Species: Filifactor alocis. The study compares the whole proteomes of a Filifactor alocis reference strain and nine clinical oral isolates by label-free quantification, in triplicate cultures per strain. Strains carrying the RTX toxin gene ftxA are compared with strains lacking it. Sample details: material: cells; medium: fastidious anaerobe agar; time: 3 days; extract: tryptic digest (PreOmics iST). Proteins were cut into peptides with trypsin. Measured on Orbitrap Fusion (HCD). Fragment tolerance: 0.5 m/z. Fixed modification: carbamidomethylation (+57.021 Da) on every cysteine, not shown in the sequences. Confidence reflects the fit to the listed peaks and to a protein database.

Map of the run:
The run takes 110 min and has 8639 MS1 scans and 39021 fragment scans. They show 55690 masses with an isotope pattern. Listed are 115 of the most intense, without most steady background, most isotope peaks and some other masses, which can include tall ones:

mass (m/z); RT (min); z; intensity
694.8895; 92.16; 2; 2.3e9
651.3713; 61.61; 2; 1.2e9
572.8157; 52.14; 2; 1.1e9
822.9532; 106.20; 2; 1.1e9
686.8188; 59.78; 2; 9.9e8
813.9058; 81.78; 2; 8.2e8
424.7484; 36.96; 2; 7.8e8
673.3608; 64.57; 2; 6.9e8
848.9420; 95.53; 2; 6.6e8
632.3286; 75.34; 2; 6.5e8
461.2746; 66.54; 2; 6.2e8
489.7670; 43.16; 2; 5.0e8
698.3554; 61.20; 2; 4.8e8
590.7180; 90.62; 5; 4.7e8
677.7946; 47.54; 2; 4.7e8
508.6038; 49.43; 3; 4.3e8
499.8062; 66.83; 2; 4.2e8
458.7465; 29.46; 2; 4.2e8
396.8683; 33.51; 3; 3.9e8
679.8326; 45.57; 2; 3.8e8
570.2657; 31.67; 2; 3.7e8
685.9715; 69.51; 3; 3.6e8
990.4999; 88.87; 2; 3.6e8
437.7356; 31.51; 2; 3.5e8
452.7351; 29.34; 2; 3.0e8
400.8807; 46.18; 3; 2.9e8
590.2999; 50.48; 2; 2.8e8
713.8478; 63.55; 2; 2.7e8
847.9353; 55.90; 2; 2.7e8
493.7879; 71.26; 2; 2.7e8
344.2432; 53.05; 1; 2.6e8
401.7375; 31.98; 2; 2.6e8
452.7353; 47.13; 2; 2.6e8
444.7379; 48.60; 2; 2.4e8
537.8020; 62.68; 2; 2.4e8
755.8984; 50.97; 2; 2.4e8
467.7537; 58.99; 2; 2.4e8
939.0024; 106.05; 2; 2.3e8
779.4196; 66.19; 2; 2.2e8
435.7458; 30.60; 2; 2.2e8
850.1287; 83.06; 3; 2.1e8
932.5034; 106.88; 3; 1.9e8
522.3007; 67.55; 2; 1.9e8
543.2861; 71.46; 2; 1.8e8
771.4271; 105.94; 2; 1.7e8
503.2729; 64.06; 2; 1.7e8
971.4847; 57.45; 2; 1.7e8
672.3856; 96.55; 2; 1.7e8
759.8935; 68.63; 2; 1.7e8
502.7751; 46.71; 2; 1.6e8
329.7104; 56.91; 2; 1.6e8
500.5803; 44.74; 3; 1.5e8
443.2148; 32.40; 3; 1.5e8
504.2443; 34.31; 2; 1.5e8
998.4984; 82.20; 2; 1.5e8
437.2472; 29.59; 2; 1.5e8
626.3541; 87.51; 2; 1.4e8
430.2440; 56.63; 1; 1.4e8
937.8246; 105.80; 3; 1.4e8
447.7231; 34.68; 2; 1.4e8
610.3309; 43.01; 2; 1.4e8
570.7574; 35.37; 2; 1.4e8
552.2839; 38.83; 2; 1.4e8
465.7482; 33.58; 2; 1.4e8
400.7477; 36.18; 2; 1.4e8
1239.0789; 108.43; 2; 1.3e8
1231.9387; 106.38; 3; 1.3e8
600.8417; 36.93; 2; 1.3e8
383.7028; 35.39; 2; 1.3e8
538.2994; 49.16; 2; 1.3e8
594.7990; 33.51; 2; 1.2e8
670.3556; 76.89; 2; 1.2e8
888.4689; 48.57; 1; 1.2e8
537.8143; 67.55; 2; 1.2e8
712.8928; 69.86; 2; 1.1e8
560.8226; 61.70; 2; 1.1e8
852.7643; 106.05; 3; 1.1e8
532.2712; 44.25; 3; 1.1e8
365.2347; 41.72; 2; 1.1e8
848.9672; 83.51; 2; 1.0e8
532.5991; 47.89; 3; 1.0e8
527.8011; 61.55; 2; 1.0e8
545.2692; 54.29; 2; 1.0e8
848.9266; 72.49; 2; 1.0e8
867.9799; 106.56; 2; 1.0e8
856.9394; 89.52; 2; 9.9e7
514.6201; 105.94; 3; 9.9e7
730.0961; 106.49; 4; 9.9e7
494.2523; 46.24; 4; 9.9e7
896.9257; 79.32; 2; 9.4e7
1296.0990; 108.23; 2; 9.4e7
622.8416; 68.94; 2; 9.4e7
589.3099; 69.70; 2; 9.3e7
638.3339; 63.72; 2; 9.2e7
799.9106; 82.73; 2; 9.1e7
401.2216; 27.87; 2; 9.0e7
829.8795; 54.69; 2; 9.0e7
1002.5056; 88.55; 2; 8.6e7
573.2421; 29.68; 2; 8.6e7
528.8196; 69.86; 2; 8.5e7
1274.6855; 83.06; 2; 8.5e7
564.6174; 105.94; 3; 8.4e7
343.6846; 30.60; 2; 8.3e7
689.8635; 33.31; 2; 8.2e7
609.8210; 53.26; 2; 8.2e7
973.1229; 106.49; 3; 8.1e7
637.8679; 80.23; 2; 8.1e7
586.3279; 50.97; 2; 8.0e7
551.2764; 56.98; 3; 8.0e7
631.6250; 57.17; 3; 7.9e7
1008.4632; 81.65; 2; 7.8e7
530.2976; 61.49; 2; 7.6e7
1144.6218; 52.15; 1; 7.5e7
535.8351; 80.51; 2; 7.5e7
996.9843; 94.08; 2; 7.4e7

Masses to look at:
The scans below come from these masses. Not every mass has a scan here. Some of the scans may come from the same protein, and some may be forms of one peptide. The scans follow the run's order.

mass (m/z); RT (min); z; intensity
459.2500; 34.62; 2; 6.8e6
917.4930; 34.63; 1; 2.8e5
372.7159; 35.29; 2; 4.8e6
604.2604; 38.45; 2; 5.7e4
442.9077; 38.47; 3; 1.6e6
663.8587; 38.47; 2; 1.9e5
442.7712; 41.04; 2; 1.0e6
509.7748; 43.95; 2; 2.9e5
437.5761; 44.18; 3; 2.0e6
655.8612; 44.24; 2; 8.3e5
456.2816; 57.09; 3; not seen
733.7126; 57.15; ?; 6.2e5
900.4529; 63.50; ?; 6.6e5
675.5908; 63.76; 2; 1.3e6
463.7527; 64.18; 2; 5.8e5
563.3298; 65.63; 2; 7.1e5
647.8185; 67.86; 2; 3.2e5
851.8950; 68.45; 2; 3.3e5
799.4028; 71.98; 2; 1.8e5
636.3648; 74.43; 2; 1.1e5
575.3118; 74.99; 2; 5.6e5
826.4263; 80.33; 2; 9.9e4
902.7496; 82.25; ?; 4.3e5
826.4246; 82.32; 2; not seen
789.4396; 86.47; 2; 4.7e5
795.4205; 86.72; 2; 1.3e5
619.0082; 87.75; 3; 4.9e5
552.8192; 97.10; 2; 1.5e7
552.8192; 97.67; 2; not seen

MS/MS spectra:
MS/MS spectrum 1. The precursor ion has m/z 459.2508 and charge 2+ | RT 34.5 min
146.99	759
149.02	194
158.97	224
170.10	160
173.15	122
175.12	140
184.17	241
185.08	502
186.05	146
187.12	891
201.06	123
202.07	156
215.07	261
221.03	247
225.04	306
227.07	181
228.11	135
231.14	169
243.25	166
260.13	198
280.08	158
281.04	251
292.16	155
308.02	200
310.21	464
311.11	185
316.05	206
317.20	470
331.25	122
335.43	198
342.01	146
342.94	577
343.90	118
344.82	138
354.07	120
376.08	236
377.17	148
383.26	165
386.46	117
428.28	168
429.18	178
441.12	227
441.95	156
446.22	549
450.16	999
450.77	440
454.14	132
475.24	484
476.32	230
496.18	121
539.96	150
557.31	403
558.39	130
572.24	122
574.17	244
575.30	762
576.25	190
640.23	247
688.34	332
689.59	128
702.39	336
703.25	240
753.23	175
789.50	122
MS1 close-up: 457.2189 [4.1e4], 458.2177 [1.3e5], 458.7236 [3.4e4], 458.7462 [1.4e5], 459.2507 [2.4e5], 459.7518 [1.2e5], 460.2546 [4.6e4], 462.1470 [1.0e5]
Peak identities: 146.99 = y1+ +K; 260.13 = y2+ +L; 317.20 = y3+ +G; 446.22 = y4+ +E; 575.30 = y5+ +E; 688.34 = y6+ +L; 344.82 = y6++; 789.50 = y7+ +T; 429.18 = y4-NH3+; 640.23 = b6-H2O+; 202.07 = a2+; 450.16 = p-H2O++; 576.25 = y5+ M+1
Ranking:
1) QTLEEGLK (confidence 98%)

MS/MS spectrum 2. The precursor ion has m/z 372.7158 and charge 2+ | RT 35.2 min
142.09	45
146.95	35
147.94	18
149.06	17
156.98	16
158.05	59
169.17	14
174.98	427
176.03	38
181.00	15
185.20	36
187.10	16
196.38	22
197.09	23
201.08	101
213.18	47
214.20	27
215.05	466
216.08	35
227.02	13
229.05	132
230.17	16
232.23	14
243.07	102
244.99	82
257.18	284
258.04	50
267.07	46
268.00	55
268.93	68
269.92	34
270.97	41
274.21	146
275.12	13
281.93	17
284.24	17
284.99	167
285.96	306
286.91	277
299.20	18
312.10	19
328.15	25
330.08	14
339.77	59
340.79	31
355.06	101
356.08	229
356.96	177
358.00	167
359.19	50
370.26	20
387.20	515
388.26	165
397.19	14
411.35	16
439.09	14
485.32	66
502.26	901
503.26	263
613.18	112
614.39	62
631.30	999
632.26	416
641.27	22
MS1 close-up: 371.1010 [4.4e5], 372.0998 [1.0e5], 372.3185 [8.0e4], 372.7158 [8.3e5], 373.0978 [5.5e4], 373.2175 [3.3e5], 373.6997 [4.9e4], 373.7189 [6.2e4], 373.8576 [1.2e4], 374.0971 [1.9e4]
Peak identities: no ion series assigned
Ranking: none found

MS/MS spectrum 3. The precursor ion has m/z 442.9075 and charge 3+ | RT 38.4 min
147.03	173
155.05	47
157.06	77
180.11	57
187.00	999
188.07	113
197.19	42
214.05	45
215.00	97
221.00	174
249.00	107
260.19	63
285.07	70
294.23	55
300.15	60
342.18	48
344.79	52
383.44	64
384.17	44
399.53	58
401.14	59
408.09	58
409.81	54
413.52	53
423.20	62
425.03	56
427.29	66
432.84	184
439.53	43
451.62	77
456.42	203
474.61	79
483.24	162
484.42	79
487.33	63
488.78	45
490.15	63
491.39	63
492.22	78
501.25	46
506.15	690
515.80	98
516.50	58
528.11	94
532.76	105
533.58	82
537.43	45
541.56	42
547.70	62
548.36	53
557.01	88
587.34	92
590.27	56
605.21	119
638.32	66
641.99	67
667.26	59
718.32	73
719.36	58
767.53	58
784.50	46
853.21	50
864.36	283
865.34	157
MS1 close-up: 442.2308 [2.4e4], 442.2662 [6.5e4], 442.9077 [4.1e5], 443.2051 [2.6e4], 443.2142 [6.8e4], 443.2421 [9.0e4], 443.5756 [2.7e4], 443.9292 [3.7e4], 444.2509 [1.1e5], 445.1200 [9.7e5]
Peak identities: 147.03 = y1+ +K; 260.19 = y2+ +I; 501.25 = y4+ +QL; 638.32 = y5+ +H; 384.17 = y6++ +E; 864.36 = y7+ +P; 432.84 = y7++; 557.01 = y9++ +M(ox)T; 215.00 = b2+ +TI; 187.00 = a2+; 483.24 = y8++ or y4-H2O+; 865.34 = y7+ M+1
Ranking:
1) TIM(ox)TPEHQLIK (confidence 99%)

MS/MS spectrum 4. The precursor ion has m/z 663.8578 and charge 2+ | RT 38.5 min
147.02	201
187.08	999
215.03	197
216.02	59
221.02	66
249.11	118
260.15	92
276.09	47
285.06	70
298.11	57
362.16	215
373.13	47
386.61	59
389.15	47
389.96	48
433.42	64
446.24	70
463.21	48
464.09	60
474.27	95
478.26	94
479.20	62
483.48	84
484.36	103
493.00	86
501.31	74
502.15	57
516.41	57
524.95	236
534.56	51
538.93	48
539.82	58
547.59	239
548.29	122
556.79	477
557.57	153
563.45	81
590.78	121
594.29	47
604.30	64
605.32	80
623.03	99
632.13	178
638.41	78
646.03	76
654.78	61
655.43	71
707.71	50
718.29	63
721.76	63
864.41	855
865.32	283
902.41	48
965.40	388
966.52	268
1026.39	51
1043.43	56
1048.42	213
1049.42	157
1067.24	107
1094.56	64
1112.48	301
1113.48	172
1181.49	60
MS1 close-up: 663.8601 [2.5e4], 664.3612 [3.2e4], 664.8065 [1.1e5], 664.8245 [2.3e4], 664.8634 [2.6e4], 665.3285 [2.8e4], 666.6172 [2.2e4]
The same neutral mass as scan 3, in a different charge state and at about the same time. The peaks in common include that scan's b2+, y1+, y2+, y4+, y5+, y7+ and y9++.
Peak identities: 147.02 = y1+ +K; 260.15 = y2+ +I; 373.13 = y3+ +L; 501.31 = y4+ +Q; 638.41 = y5+ +H; 864.41 = y7+ +PE; 965.40 = y8+ +T; 483.48 = y8++; 1112.48 = y9+ +M(ox); 556.79 = y9++; 215.03 = b2+ +TI; 362.16 = b3+ +M(ox); 463.21 = b4+ +T; 590.78 = b10++; 474.27 = y8-H2O++; 1094.56 = y9-H2O+; 187.08 = a2+; 654.78 = p-H2O++; 865.32 = y7+ M+1; 966.52 = y8+ M+1; 1113.48 = y9+ M+1
Ranking:
1) TIM(ox)TPEHQLIK (confidence 99%)

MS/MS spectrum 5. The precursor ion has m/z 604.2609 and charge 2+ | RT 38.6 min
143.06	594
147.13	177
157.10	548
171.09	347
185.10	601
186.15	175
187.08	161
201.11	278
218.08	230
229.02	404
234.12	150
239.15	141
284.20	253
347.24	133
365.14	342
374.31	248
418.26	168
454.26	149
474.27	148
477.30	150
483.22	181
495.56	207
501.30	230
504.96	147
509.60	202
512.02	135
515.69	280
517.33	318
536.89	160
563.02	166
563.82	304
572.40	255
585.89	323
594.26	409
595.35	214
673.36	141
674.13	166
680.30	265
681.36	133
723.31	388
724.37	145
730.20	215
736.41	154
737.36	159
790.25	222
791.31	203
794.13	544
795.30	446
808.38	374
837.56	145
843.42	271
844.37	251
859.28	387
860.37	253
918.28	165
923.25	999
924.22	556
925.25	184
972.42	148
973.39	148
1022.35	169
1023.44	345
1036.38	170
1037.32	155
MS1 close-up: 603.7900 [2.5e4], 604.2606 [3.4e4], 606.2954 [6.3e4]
Peak identities: 147.13 = y1+ +K; 218.08 = y2+ +A; 365.14 = y3+ +F; 790.25 = y6+ +YM(ox)D; 918.28 = y7+ +Q; 143.06 = b2+ +AA; 418.26 = b4+ +M(ox)Q; 843.42 = b7+ +YM(ox)D; 201.11 = y2-NH3+; 347.24 = y3-H2O+; 972.42 = b8-H2O+; 973.39 = b8-NH3+
Ranking:
1) AAM(ox)QYM(ox)DFAK (confidence 99%)

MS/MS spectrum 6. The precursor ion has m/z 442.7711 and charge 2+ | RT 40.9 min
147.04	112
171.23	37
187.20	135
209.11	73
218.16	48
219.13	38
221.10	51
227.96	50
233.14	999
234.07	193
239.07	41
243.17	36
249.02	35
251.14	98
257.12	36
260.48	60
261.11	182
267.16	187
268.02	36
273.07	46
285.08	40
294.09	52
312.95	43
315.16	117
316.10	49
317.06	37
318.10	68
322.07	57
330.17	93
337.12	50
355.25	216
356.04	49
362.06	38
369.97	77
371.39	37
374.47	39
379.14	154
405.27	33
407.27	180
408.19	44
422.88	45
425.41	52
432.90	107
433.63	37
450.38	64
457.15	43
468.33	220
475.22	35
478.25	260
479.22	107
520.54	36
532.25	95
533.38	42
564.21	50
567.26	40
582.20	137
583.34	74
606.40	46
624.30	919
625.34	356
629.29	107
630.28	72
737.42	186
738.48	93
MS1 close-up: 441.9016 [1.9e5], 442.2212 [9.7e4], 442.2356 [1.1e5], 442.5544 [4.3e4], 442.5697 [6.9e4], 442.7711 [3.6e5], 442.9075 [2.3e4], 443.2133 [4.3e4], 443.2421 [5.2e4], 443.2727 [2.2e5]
Peak identities: 147.04 = y1+ +K; 218.16 = y2+ +A; 355.25 = y3+ +H; 468.33 = y4+ +L; 567.26 = y5+ +V; 624.30 = y6+ +G; 737.42 = y7+ +L; 261.11 = b2+ +FL; 318.10 = b3+ +G; 337.12 = y3-H2O+; 243.17 = b2-H2O+; 233.14 = a2+; 625.34 = y6+ M+1
Ranking:
1) FLGVLHAK (confidence 99%)

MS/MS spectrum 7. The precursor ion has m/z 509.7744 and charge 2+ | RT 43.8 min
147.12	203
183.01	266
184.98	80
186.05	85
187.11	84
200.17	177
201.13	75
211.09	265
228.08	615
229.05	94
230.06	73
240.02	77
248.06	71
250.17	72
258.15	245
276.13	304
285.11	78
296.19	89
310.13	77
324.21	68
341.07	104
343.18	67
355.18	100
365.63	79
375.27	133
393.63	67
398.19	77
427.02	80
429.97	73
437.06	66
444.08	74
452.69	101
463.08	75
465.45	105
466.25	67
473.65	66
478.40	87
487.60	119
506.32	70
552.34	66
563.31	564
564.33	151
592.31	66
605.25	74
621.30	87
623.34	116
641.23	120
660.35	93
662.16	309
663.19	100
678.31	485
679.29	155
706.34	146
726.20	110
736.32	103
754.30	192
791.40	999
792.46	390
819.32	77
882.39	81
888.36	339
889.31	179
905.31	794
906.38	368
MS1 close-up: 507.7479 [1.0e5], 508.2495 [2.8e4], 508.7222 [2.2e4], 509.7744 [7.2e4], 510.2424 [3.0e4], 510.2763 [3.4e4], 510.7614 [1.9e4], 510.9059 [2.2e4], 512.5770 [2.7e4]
Peak identities: 147.12 = y1+ +K; 276.13 = y2+ +E; 375.27 = y3+ +V; 563.31 = y5+ +TS; 678.31 = y6+ +D; 791.40 = y7+ +L; 905.31 = y8+ +N; 228.08 = b2+ +IN; 341.07 = b3+ +L; 258.15 = y2-H2O+; 660.35 = y6-H2O+; 211.09 = b2-NH3+; 324.21 = b3-NH3+; 200.17 = a2+; 564.33 = y5+ M+1; 679.29 = y6+ M+1; 792.46 = y7+ M+1; 906.38 = y8+ M+1
Ranking:
1) INLDTSVEK (confidence 99%)

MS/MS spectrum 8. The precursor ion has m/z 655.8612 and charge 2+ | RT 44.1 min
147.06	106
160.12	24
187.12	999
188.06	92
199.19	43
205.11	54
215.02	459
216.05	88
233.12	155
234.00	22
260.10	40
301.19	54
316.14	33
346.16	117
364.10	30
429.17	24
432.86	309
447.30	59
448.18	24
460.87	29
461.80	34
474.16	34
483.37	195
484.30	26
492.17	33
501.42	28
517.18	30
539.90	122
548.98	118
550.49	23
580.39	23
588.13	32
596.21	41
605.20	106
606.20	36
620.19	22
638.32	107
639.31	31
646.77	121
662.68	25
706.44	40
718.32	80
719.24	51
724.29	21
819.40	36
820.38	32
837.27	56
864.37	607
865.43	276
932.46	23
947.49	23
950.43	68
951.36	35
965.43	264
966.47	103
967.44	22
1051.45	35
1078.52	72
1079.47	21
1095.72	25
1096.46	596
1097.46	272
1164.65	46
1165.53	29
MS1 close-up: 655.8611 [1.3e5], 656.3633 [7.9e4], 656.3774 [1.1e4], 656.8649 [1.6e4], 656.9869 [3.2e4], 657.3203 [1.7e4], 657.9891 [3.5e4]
Compared with scan 3, the neutral mass is about 15.99 Da lighter. The peaks in common include that scan's b2+, y1+, y2+, y5+, y7+ and y7++. Shifted by that mass, divided by the ion's charge: that scan's y9++ to 548.98.
Peak identities: 147.06 = y1+ +K; 260.10 = y2+ +I; 638.32 = y5+ +HQL; 864.37 = y7+ +PE; 432.86 = y7++; 965.43 = y8+ +T; 483.37 = y8++; 1096.46 = y9+ +M; 548.98 = y9++; 605.20 = y10++ +I; 215.02 = b2+ +TI; 346.16 = b3+ +M; 1051.45 = b9+; 1164.65 = b10+ +I; 947.49 = y8-H2O+; 1078.52 = y9-H2O+; 539.90 = y9-H2O++; 429.17 = b4-H2O+; 187.12 = a2+; 646.77 = p-H2O++; 639.31 = y5+ M+1; 865.43 = y7+ M+1; 966.47 = y8+ M+1; 1097.46 = y9+ M+1; 1165.53 = b10+ M+1
Ranking:
1) TIMTPEHQLIK (confidence 99%)

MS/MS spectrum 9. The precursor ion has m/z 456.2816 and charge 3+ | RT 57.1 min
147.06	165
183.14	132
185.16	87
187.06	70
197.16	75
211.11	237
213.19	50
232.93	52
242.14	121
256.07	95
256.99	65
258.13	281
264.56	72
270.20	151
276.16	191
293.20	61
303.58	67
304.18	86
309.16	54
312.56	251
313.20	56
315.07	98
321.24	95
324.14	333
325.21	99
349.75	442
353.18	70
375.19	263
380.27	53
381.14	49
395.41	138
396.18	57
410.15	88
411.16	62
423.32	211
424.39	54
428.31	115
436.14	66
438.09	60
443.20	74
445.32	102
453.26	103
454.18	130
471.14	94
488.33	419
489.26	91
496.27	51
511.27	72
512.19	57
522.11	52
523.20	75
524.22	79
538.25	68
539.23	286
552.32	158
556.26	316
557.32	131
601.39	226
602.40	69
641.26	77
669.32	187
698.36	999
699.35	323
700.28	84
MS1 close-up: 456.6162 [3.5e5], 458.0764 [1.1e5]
Peak identities: 147.06 = y1+ +K; 276.16 = y2+ +E; 375.19 = y3+ +V; 488.33 = y4+ +L; 601.39 = y5+ +L; 698.36 = y6+ +P; 349.75 = y6++; 242.14 = b2+ +LK; 428.31 = b4+ +GE; 556.26 = b5+ +Q; 669.32 = b6+ +L; 258.13 = y2-H2O+; 410.15 = b4-H2O+; 538.25 = b5-H2O+; 539.23 = b5-NH3+; 489.26 = y4+ M+1; 557.32 = b5+ M+1; 602.40 = y5+ M+1; 699.35 = y6+ M+1
Ranking:
1) LKGEQLPLLVEK (confidence 99%)

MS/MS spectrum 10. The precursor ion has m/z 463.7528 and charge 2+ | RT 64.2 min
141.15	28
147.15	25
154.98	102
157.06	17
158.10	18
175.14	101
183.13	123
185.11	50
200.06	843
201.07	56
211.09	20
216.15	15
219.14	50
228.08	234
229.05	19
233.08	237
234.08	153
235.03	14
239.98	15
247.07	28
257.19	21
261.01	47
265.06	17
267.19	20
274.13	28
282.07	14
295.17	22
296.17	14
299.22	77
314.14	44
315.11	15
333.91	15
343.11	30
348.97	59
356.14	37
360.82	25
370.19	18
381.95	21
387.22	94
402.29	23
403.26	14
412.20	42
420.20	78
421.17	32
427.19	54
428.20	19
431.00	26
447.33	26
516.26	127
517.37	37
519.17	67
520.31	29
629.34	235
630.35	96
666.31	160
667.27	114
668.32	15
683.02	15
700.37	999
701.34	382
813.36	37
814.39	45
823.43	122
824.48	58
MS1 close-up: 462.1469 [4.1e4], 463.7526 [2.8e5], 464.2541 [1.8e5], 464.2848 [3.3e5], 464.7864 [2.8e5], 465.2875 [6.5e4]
Peak identities: 147.15 = y1+ +K; 234.08 = y2+ +S; 348.97 = y3+ +D; 420.20 = y4+ +A; 519.17 = y5+ +V; 666.31 = y6+ +F; 813.36 = y7+ +F; 261.01 = b2+ +LF; 233.08 = a2+; 520.31 = y5+ M+1
Ranking:
1) LFFVADSK (confidence 90%)

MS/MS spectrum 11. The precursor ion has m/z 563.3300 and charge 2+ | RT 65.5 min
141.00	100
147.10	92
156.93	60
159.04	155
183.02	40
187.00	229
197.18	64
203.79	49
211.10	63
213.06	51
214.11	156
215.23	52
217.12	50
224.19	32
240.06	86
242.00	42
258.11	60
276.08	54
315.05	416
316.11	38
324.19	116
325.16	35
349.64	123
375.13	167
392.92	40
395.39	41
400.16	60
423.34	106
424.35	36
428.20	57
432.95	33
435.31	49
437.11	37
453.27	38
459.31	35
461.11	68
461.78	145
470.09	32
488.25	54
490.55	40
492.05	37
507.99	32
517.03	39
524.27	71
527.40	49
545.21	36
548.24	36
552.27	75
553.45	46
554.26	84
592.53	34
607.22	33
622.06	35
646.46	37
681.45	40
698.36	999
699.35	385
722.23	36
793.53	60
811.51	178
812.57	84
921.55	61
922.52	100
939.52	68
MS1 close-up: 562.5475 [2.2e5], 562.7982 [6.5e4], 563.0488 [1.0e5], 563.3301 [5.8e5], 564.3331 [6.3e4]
Compared with scan 9, this peptide measures about 241.18 Da lighter. Shared peaks include scan 9's y1+, y2+, y3+, y4+, y6+ and y6++. Shifted by that mass: scan 9's b4+ to 187.00 (b2+ here), b5+ to 315.05 (b3+ here), b6+ to 428.20 (b4+ here).
Peak identities: 147.10 = y1+ +K; 276.08 = y2+ +E; 375.13 = y3+ +V; 488.25 = y4+ +L; 698.36 = y6+ +PL; 349.64 = y6++; 811.51 = y7+ +L; 939.52 = y8+ +Q; 187.00 = b2+ +GE; 315.05 = b3+ +Q; 428.20 = b4+ +L; 258.11 = y2-H2O+; 681.45 = y6-NH3+; 793.53 = y7-H2O+; 921.55 = y8-H2O+; 922.52 = y8-NH3+; 159.04 = a2+; 400.16 = a4+; 554.26 = p-H2O++; 699.35 = y6+ M+1; 812.57 = y7+ M+1
Ranking:
1) GEQLPLLVEK (confidence 99%)

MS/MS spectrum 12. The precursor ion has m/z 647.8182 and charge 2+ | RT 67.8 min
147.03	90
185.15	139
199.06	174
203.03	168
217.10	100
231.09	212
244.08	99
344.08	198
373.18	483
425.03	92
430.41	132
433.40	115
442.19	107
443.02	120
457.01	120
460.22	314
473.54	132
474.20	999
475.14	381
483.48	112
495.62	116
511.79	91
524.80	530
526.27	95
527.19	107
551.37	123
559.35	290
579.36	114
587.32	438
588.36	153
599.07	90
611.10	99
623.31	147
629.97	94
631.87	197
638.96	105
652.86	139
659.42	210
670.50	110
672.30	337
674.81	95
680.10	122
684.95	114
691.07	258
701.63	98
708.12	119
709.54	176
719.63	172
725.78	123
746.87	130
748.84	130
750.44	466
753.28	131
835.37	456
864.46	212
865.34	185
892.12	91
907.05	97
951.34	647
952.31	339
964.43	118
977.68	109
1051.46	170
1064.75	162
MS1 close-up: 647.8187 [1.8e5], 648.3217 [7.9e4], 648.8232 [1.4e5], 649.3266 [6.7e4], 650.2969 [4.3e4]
Peak identities: 373.18 = y3+ +PTR; 474.20 = y4+ +T; 587.32 = y5+ +I; 750.44 = y6+ +Y; 864.46 = y7+ +N; 951.34 = y8+ +S; 231.09 = b2+ +DD; 344.08 = b3+ +L; 527.19 = b5-H2O+; 203.03 = a2+; 638.96 = p-H2O++; 475.14 = y4+ M+1; 588.36 = y5+ M+1; 952.31 = y8+ M+1
Ranking:
1) DDLSNYITPTR (confidence 99%)

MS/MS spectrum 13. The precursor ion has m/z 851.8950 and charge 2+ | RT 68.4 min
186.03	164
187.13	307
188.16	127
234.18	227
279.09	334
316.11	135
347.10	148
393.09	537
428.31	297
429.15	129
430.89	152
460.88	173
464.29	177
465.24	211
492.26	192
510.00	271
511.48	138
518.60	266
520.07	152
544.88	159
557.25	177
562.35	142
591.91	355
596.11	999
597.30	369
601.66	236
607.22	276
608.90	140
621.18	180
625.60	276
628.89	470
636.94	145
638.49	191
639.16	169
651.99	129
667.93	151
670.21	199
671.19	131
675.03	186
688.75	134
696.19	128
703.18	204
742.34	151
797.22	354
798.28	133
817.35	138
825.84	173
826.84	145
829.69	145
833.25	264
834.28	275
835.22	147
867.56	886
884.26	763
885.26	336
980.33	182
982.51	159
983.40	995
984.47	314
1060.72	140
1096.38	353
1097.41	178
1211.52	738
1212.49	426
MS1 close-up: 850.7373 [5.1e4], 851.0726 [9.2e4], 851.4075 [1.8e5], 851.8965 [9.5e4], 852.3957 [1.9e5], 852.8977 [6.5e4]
Peak identities: 234.18 = y2+ +SK; 347.10 = y3+ +I; 510.00 = y4+ +Y; 797.22 = y7+ +GDD; 884.26 = y8+ +S; 983.40 = y9+ +V; 1096.38 = y10+ +I; 1211.52 = y11+ +D; 279.09 = b2+ +YD; 393.09 = b3+ +N; 607.22 = b5+ +VD; 703.18 = b6-NH3+; 464.29 = a4+; 798.28 = y7+ M+1; 885.26 = y8+ M+1; 984.47 = y9+ M+1; 1097.41 = y10+ M+1; 1212.49 = y11+ M+1
Ranking:
1) YDNVDIVSGDDYISK (confidence 99%)

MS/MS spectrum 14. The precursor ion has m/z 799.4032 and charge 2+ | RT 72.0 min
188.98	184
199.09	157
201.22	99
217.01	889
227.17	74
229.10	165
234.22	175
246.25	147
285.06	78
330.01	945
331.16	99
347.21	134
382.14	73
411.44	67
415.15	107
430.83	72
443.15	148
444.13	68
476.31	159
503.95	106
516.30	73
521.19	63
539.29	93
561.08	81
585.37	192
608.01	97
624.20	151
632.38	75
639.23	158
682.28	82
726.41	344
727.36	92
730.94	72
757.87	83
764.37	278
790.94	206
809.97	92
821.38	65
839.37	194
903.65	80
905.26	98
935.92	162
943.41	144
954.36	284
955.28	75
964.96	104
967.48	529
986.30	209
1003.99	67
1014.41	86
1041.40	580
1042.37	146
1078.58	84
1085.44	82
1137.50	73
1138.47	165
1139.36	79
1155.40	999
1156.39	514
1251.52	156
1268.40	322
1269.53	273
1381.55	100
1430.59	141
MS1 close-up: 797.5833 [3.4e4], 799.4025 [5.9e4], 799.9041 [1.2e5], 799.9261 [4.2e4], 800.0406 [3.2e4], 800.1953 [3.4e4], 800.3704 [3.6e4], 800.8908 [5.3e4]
Peak identities: 234.22 = y2+ +SK; 347.21 = y3+ +I; 476.31 = y4+ +E; 639.23 = y5+ +Y; 726.41 = y6+ +S; 839.37 = y7+ +L; 954.36 = y8+ +D; 1041.40 = y9+ +S; 521.19 = y9++; 1155.40 = y10+ +N; 1268.40 = y11+ +L; 1381.55 = y12+ +L; 217.01 = b2+ +SE; 330.01 = b3+ +L; 443.15 = b4+ +L; 1251.52 = b11+; 821.38 = y7-H2O+; 1137.50 = y10-H2O+; 1138.47 = y10-NH3+; 199.09 = b2-H2O+; 539.29 = b5-H2O+; 188.98 = a2+; 415.15 = a4+; 727.36 = y6+ M+1; 955.28 = y8+ M+1; 1042.37 = y9+ M+1; 1139.36 = y10-NH3+ M+1; 1156.39 = y10+ M+1; 1269.53 = y11+ M+1
Ranking:
1) SELLNSDLSYEISK (confidence 99%)

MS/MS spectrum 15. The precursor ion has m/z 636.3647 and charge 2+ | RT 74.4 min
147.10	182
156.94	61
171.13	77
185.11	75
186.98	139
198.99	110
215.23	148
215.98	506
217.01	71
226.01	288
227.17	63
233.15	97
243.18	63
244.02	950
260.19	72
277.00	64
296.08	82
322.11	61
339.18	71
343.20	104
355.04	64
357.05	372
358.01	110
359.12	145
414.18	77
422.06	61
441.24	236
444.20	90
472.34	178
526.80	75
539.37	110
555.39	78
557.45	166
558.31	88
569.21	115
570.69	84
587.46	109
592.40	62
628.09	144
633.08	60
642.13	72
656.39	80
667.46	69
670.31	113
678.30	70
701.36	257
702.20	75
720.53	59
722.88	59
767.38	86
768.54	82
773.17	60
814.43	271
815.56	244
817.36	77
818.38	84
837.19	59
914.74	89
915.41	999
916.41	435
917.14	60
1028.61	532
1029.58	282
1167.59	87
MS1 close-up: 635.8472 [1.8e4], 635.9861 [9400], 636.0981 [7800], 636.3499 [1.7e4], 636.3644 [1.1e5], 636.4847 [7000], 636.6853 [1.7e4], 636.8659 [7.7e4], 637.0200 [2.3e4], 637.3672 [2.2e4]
Peak identities: 147.10 = y1+ +K; 260.19 = y2+ +I; 359.12 = y3+ +V; 472.34 = y4+ +I; 701.36 = y6+ +ND; 814.43 = y7+ +L; 915.41 = y8+ +T; 1028.61 = y9+ +I; 244.02 = b2+ +NE; 357.05 = b3+ +I; 243.18 = y2-NH3+; 569.21 = y5-H2O+; 226.01 = b2-H2O+; 339.18 = b3-H2O+; 441.24 = b4-NH3+; 215.98 = a2+; 358.01 = b3+ M+1; 702.20 = y6+ M+1; 916.41 = y8+ M+1; 1029.58 = y9+ M+1
Ranking:
1) NEITLNDIVIK (confidence 99%)

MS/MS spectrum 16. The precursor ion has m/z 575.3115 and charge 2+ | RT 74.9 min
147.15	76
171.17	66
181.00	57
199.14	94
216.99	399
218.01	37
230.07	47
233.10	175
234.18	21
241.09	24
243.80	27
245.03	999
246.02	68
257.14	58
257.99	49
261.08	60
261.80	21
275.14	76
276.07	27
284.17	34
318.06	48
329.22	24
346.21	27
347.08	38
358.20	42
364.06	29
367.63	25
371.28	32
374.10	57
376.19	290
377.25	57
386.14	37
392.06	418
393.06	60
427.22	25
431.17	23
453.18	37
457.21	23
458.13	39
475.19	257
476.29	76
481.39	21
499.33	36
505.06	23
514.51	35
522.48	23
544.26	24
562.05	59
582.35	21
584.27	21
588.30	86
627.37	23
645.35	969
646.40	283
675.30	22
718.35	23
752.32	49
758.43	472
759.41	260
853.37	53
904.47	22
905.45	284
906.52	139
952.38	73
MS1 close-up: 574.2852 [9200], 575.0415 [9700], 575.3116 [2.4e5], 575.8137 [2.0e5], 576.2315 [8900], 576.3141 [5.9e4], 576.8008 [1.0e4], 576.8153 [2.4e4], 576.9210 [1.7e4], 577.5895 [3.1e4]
Peak identities: 147.15 = y1+ +K; 275.14 = y2+ +Q; 376.19 = y3+ +T; 475.19 = y4+ +V; 588.30 = y5+ +I; 645.35 = y6+ +G; 758.43 = y7+ +L; 905.45 = y8+ +F; 245.03 = b2+ +DE; 392.06 = b3+ +F; 675.30 = b6+ +LGI; 257.14 = y2-H2O+; 358.20 = y3-H2O+; 457.21 = y4-H2O+; 627.37 = y6-H2O+; 374.10 = b3-H2O+; 544.26 = b5-H2O+; 216.99 = a2+; 364.06 = a3+; 377.25 = y3+ M+1; 393.06 = b3+ M+1; 476.29 = y4+ M+1; 646.40 = y6+ M+1; 759.41 = y7+ M+1; 906.52 = y8+ M+1
Ranking:
1) DEFLGIVTQK (confidence 99%)

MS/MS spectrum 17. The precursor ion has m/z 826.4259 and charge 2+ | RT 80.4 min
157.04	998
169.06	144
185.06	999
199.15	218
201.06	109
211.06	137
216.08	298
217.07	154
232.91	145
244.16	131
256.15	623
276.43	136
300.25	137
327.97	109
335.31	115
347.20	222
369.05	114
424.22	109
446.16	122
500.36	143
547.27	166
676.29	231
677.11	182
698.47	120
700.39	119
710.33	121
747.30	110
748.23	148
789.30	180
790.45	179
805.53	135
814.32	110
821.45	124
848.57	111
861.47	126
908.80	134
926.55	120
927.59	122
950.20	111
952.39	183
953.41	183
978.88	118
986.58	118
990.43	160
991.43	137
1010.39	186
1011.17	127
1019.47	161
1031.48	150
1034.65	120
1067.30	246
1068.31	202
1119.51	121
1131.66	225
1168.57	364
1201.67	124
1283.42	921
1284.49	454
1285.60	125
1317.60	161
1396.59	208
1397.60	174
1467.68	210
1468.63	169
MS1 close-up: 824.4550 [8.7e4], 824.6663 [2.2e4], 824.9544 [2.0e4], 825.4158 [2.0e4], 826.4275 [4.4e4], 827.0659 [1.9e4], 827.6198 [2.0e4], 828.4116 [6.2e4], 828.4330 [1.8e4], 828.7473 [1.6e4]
Peak identities: 347.20 = y3+ +AEK; 446.16 = y4+ +V; 547.27 = y5+ +T; 676.29 = y6+ +E; 789.30 = y7+ +I; 952.39 = y8+ +Y; 1168.57 = y10+ +TD; 1283.42 = y11+ +D; 1396.59 = y12+ +L; 1467.68 = y13+ +A; 185.06 = b2+ +AI; 256.15 = b3+ +A; 369.05 = b4+ +L; 700.39 = b7+ +DTD; 157.04 = a2+; 1284.49 = y11+ M+1; 1397.60 = y12+ M+1; 1468.63 = y13+ M+1
Ranking:
1) AIALDTDYIETVAEK (confidence 99%)

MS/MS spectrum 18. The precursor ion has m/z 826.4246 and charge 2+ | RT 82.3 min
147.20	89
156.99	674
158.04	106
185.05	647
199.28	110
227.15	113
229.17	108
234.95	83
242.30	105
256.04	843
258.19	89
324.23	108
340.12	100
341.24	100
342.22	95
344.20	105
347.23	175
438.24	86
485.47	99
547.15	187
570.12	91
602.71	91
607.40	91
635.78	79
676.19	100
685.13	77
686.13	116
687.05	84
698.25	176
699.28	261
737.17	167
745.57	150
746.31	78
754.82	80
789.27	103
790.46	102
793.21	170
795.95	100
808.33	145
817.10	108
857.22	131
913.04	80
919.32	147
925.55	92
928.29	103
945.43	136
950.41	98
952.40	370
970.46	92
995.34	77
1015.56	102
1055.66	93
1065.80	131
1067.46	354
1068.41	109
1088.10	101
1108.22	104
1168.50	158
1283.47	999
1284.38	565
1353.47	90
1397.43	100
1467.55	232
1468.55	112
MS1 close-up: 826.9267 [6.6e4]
The same precursor as scan 17, but 2 min later. The peaks in common include that scan's y3+, y5+, y6+, y7+, y8+, y10+, y11+ and y13+.
Peak identities: 347.23 = y3+ +AEK; 547.15 = y5+ +TV; 676.19 = y6+ +E; 789.27 = y7+ +I; 952.40 = y8+ +Y; 1067.46 = y9+ +D; 1168.50 = y10+ +T; 1283.47 = y11+ +D; 1467.55 = y13+ +AL; 185.05 = b2+ +AI; 256.04 = b3+ +A; 156.99 = a2+; 1068.41 = y9+ M+1; 1284.38 = y11+ M+1; 1468.55 = y13+ M+1
Ranking:
1) AIALDTDYIETVAEK (confidence 99%)

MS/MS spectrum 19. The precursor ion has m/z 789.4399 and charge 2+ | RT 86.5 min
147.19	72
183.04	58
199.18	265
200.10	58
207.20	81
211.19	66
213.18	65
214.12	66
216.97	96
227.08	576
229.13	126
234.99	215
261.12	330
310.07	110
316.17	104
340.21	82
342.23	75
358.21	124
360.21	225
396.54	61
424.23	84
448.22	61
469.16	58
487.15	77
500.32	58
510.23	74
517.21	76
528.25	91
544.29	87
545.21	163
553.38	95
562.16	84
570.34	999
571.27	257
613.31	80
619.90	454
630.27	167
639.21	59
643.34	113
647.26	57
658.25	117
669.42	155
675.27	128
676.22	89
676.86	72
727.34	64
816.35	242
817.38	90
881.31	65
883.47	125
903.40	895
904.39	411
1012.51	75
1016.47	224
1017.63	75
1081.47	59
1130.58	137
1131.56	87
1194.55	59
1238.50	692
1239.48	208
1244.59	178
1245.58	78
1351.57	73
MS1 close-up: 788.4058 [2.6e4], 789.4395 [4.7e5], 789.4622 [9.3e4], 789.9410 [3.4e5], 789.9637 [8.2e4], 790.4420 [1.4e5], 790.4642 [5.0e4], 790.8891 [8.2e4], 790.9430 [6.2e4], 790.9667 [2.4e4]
Peak identities: 147.19 = y1+ +K; 261.12 = y2+ +N; 360.21 = y3+ +V; 570.34 = y5+ +PI; 669.42 = y6+ +V; 816.35 = y7+ +F; 903.40 = y8+ +S; 1016.47 = y9+ +I; 1130.58 = y10+ +N; 1244.59 = y11+ +N; 234.99 = b2+ +FS; 448.22 = b4+ +VN; 562.16 = b5+ +N; 675.27 = b6+ +I; 342.23 = y3-H2O+; 216.97 = b2-H2O+; 316.17 = b3-H2O+; 544.29 = b5-H2O+; 545.21 = b5-NH3+; 658.25 = b6-NH3+; 647.26 = a6+; 881.31 = a8+; 571.27 = y5+ M+1; 817.38 = y7+ M+1; 904.39 = y8+ M+1; 1017.63 = y9+ M+1; 1131.56 = y10+ M+1; 1245.58 = y11+ M+1
Ranking:
1) FSVNNISFVPIVNK (confidence 99%)

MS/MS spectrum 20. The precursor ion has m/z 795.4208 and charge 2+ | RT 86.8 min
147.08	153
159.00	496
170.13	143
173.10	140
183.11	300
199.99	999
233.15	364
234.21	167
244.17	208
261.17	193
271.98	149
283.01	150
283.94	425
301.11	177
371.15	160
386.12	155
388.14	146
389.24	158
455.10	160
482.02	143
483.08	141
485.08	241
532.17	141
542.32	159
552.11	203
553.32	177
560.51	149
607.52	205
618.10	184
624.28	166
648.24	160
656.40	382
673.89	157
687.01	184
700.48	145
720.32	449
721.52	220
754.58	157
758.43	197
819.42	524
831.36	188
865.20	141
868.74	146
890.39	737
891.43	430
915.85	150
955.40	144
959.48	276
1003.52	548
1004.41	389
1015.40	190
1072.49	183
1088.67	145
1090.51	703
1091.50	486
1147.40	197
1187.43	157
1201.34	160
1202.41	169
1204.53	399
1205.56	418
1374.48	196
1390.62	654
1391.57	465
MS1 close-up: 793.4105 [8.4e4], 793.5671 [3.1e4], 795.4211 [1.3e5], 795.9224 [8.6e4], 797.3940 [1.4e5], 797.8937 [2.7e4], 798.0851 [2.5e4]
Peak identities: 147.08 = y1+ +K; 244.17 = y2+ +P; 720.32 = y6+; 819.42 = y7+ +V; 890.39 = y8+ +A; 1003.52 = y9+ +I; 1090.51 = y10+ +S; 1204.53 = y11+ +N; 1390.62 = y12+ +W; 199.99 = b2+ +AQ; 386.12 = b3+ +W; 1072.49 = y10-H2O+; 183.11 = b2-NH3+; 159.00 = imm W; 721.52 = y6+ M+1; 891.43 = y8+ M+1; 1004.41 = y9+ M+1; 1091.50 = y10+ M+1; 1391.57 = y12+ M+1
Ranking:
1) AQWNSIAVLEFSPK (confidence 99%)

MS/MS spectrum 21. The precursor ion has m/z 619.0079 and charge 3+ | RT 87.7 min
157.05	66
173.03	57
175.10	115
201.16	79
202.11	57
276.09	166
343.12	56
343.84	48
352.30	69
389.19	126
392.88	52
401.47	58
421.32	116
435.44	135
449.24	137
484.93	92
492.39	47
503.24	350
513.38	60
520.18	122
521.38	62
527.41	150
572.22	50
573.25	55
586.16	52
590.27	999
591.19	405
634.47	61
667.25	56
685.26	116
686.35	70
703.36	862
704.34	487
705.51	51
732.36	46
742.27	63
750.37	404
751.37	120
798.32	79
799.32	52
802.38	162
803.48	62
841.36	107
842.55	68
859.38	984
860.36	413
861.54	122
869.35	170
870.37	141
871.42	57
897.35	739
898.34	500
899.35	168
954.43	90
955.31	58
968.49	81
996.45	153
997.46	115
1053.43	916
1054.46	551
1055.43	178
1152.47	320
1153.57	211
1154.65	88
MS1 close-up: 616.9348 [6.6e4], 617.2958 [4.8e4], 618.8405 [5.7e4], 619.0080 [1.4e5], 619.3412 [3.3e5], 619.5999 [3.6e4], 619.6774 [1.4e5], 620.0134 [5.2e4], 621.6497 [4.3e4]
Peak identities: 175.10 = y1+ +R; 276.09 = y2+ +T; 389.19 = y3+ +I; 503.24 = y4+ +N; 590.27 = y5+ +S; 703.36 = y6+ +L; 352.30 = y6++; 802.38 = y7+ +V; 859.38 = y8+ +G; 449.24 = b4+; 520.18 = b5+ +A; 750.37 = b7+ +DD; 897.35 = b8+ +F; 996.45 = b9+ +V; 1053.43 = b10+ +G; 527.41 = b10++; 1152.47 = b11+ +V; 157.05 = y1-H2O+; 572.22 = y5-H2O+; 573.25 = y5-NH3+; 685.26 = y6-H2O+; 732.36 = b7-H2O+; 421.32 = y8-H2O++ or a4+; 841.36 = b16++ or y8-H2O+; 869.35 = y16-H2O++ or a8+; 591.19 = y5+ M+1; 704.34 = y6+ M+1; 751.37 = b7+ M+1; 803.48 = y7+ M+1; 860.36 = y8+ M+1; 898.34 = b8+ M+1; 997.46 = b9+ M+1; 1054.46 = b10+ M+1; 1153.57 = b11+ M+1
Ranking:
1) VVIHADDFVGVLSNITR (confidence 99%)

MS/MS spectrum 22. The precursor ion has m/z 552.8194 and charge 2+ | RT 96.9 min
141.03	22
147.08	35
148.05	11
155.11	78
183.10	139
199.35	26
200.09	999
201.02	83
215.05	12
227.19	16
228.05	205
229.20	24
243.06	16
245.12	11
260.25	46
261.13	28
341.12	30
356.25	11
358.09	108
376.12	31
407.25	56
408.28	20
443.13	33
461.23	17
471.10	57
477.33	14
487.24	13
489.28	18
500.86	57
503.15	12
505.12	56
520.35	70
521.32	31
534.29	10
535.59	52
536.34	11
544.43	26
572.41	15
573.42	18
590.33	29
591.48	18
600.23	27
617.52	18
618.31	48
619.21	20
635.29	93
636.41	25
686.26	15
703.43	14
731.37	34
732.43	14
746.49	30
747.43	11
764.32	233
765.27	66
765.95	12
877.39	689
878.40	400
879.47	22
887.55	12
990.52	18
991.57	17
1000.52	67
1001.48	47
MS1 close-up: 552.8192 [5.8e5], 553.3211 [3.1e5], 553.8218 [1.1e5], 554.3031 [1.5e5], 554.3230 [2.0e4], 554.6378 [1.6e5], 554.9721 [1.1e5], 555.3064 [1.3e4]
Peak identities: 147.08 = y1+ +K; 260.25 = y2+ +L; 407.25 = y3+ +F; 520.35 = y4+ +L; 635.29 = y5+ +D; 764.32 = y6+ +E; 877.39 = y7+ +L; 228.05 = b2+ +NI; 341.12 = b3+ +L; 618.31 = y5-NH3+; 746.49 = y6-H2O+; 200.09 = a2+; 408.28 = y3+ M+1; 521.32 = y4+ M+1; 619.21 = y5-NH3+ M+1; 636.41 = y5+ M+1; 765.27 = y6+ M+1; 878.40 = y7+ M+1
Ranking:
1) NILEDLFLK (confidence 99%)

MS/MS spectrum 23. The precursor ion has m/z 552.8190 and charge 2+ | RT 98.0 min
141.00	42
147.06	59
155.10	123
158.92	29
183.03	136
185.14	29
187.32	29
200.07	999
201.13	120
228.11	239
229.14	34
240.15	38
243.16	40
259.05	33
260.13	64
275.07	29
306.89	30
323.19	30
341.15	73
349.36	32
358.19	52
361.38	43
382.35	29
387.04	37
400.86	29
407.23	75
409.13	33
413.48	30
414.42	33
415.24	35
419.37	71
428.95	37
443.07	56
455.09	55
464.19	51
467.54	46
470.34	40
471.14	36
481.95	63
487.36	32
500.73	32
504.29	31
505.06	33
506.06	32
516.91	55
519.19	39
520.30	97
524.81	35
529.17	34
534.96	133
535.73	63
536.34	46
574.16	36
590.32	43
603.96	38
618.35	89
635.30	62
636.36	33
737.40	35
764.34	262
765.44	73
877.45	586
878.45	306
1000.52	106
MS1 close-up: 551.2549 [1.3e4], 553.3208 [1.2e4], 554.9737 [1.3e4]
The same precursor as scan 22. Recurring here: that scan's b3+, y1+, y2+, y3+, y4+, y5+, y6+ and y7+.
Peak identities: 147.06 = y1+ +K; 260.13 = y2+ +L; 407.23 = y3+ +F; 520.30 = y4+ +L; 635.30 = y5+ +D; 764.34 = y6+ +E; 877.45 = y7+ +L; 228.11 = b2+ +NI; 341.15 = b3+ +L; 470.34 = b4+ +E; 243.16 = y2-NH3+; 618.35 = y5-NH3+; 323.19 = b3-H2O+; 200.07 = a2+; 636.36 = y5+ M+1; 765.44 = y6+ M+1; 878.45 = y7+ M+1
Ranking:
1) NILEDLFLK (confidence 99%)

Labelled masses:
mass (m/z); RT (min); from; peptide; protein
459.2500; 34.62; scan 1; QTLEEGLK; CBS domain protein (D6GSM0)
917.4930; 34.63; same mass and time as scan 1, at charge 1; QTLEEGLK; CBS domain protein (D6GSM0)
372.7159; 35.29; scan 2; unlabelled; -
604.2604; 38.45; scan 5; AAM(ox)QYM(ox)DFAK; CobQ/CobB/MinD/ParA nucleotide binding domain protein (D6GSX9)
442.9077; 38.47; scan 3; TIM(ox)TPEHQLIK; CBS domain protein (D6GSM0)
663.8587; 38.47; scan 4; TIM(ox)TPEHQLIK; CBS domain protein (D6GSM0)
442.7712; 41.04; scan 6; FLGVLHAK; CBS domain protein (D6GSM0)
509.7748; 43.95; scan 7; INLDTSVEK; CobQ/CobB/MinD/ParA nucleotide binding domain protein (D6GSX9)
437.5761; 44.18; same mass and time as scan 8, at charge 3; TIMTPEHQLIK; CBS domain protein (D6GSM0)
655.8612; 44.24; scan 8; TIMTPEHQLIK; CBS domain protein (D6GSM0)
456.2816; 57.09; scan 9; LKGEQLPLLVEK; CBS domain protein (D6GSM0)
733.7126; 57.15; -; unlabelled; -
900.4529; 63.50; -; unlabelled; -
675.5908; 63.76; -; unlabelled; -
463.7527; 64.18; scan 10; LFFVADSK; cmk
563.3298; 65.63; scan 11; GEQLPLLVEK; CBS domain protein (D6GSM0)
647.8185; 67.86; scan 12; DDLSNYITPTR; CobQ/CobB/MinD/ParA nucleotide binding domain protein (D6GSX9)
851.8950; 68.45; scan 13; YDNVDIVSGDDYISK; CobQ/CobB/MinD/ParA nucleotide binding domain protein (D6GSX9)
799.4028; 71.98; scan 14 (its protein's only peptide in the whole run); SELLNSDLSYEISK; rbsD (rests on one peptide)
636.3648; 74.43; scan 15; NEITLNDIVIK; cmk
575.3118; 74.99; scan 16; DEFLGIVTQK; CBS domain protein (D6GSM0)
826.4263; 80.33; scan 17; AIALDTDYIETVAEK; CBS domain protein (D6GSM0)
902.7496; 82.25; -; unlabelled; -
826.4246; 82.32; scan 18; AIALDTDYIETVAEK; CBS domain protein (D6GSM0)
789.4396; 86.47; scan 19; FSVNNISFVPIVNK; CBS domain protein (D6GSM0)
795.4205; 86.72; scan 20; AQWNSIAVLEFSPK; CobQ/CobB/MinD/ParA nucleotide binding domain protein (D6GSX9)
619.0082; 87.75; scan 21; VVIHADDFVGVLSNITR; CBS domain protein (D6GSM0)
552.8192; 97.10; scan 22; NILEDLFLK; CBS domain protein (D6GSM0)
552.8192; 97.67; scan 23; NILEDLFLK; CBS domain protein (D6GSM0)

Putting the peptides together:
- Scans 1, 3, 4, 6, 8, 9, 11, 16, 17, 18, 19, 21, 22 and 23: 10 peptides of CBS domain protein (HMPREF0389_00578, D6GSM0). These scans cover residues 5-15, 20-27, 45-61, 85-113, 115-124, 141-157 and 186-197 of its 213 residues.
- Scans 5, 7, 12, 13 and 20: 5 peptides of CobQ/CobB/MinD/ParA nucleotide binding domain protein (HMPREF0389_01216, D6GSX9). These scans cover residues 87-112, 235-257 and 260-269 of its 279 residues.
- Scans 10 and 15: 2 peptides of Cytidylate kinase (cmk, D6GPY2). These scans cover residues 70-80 and 137-144 of its 218 residues.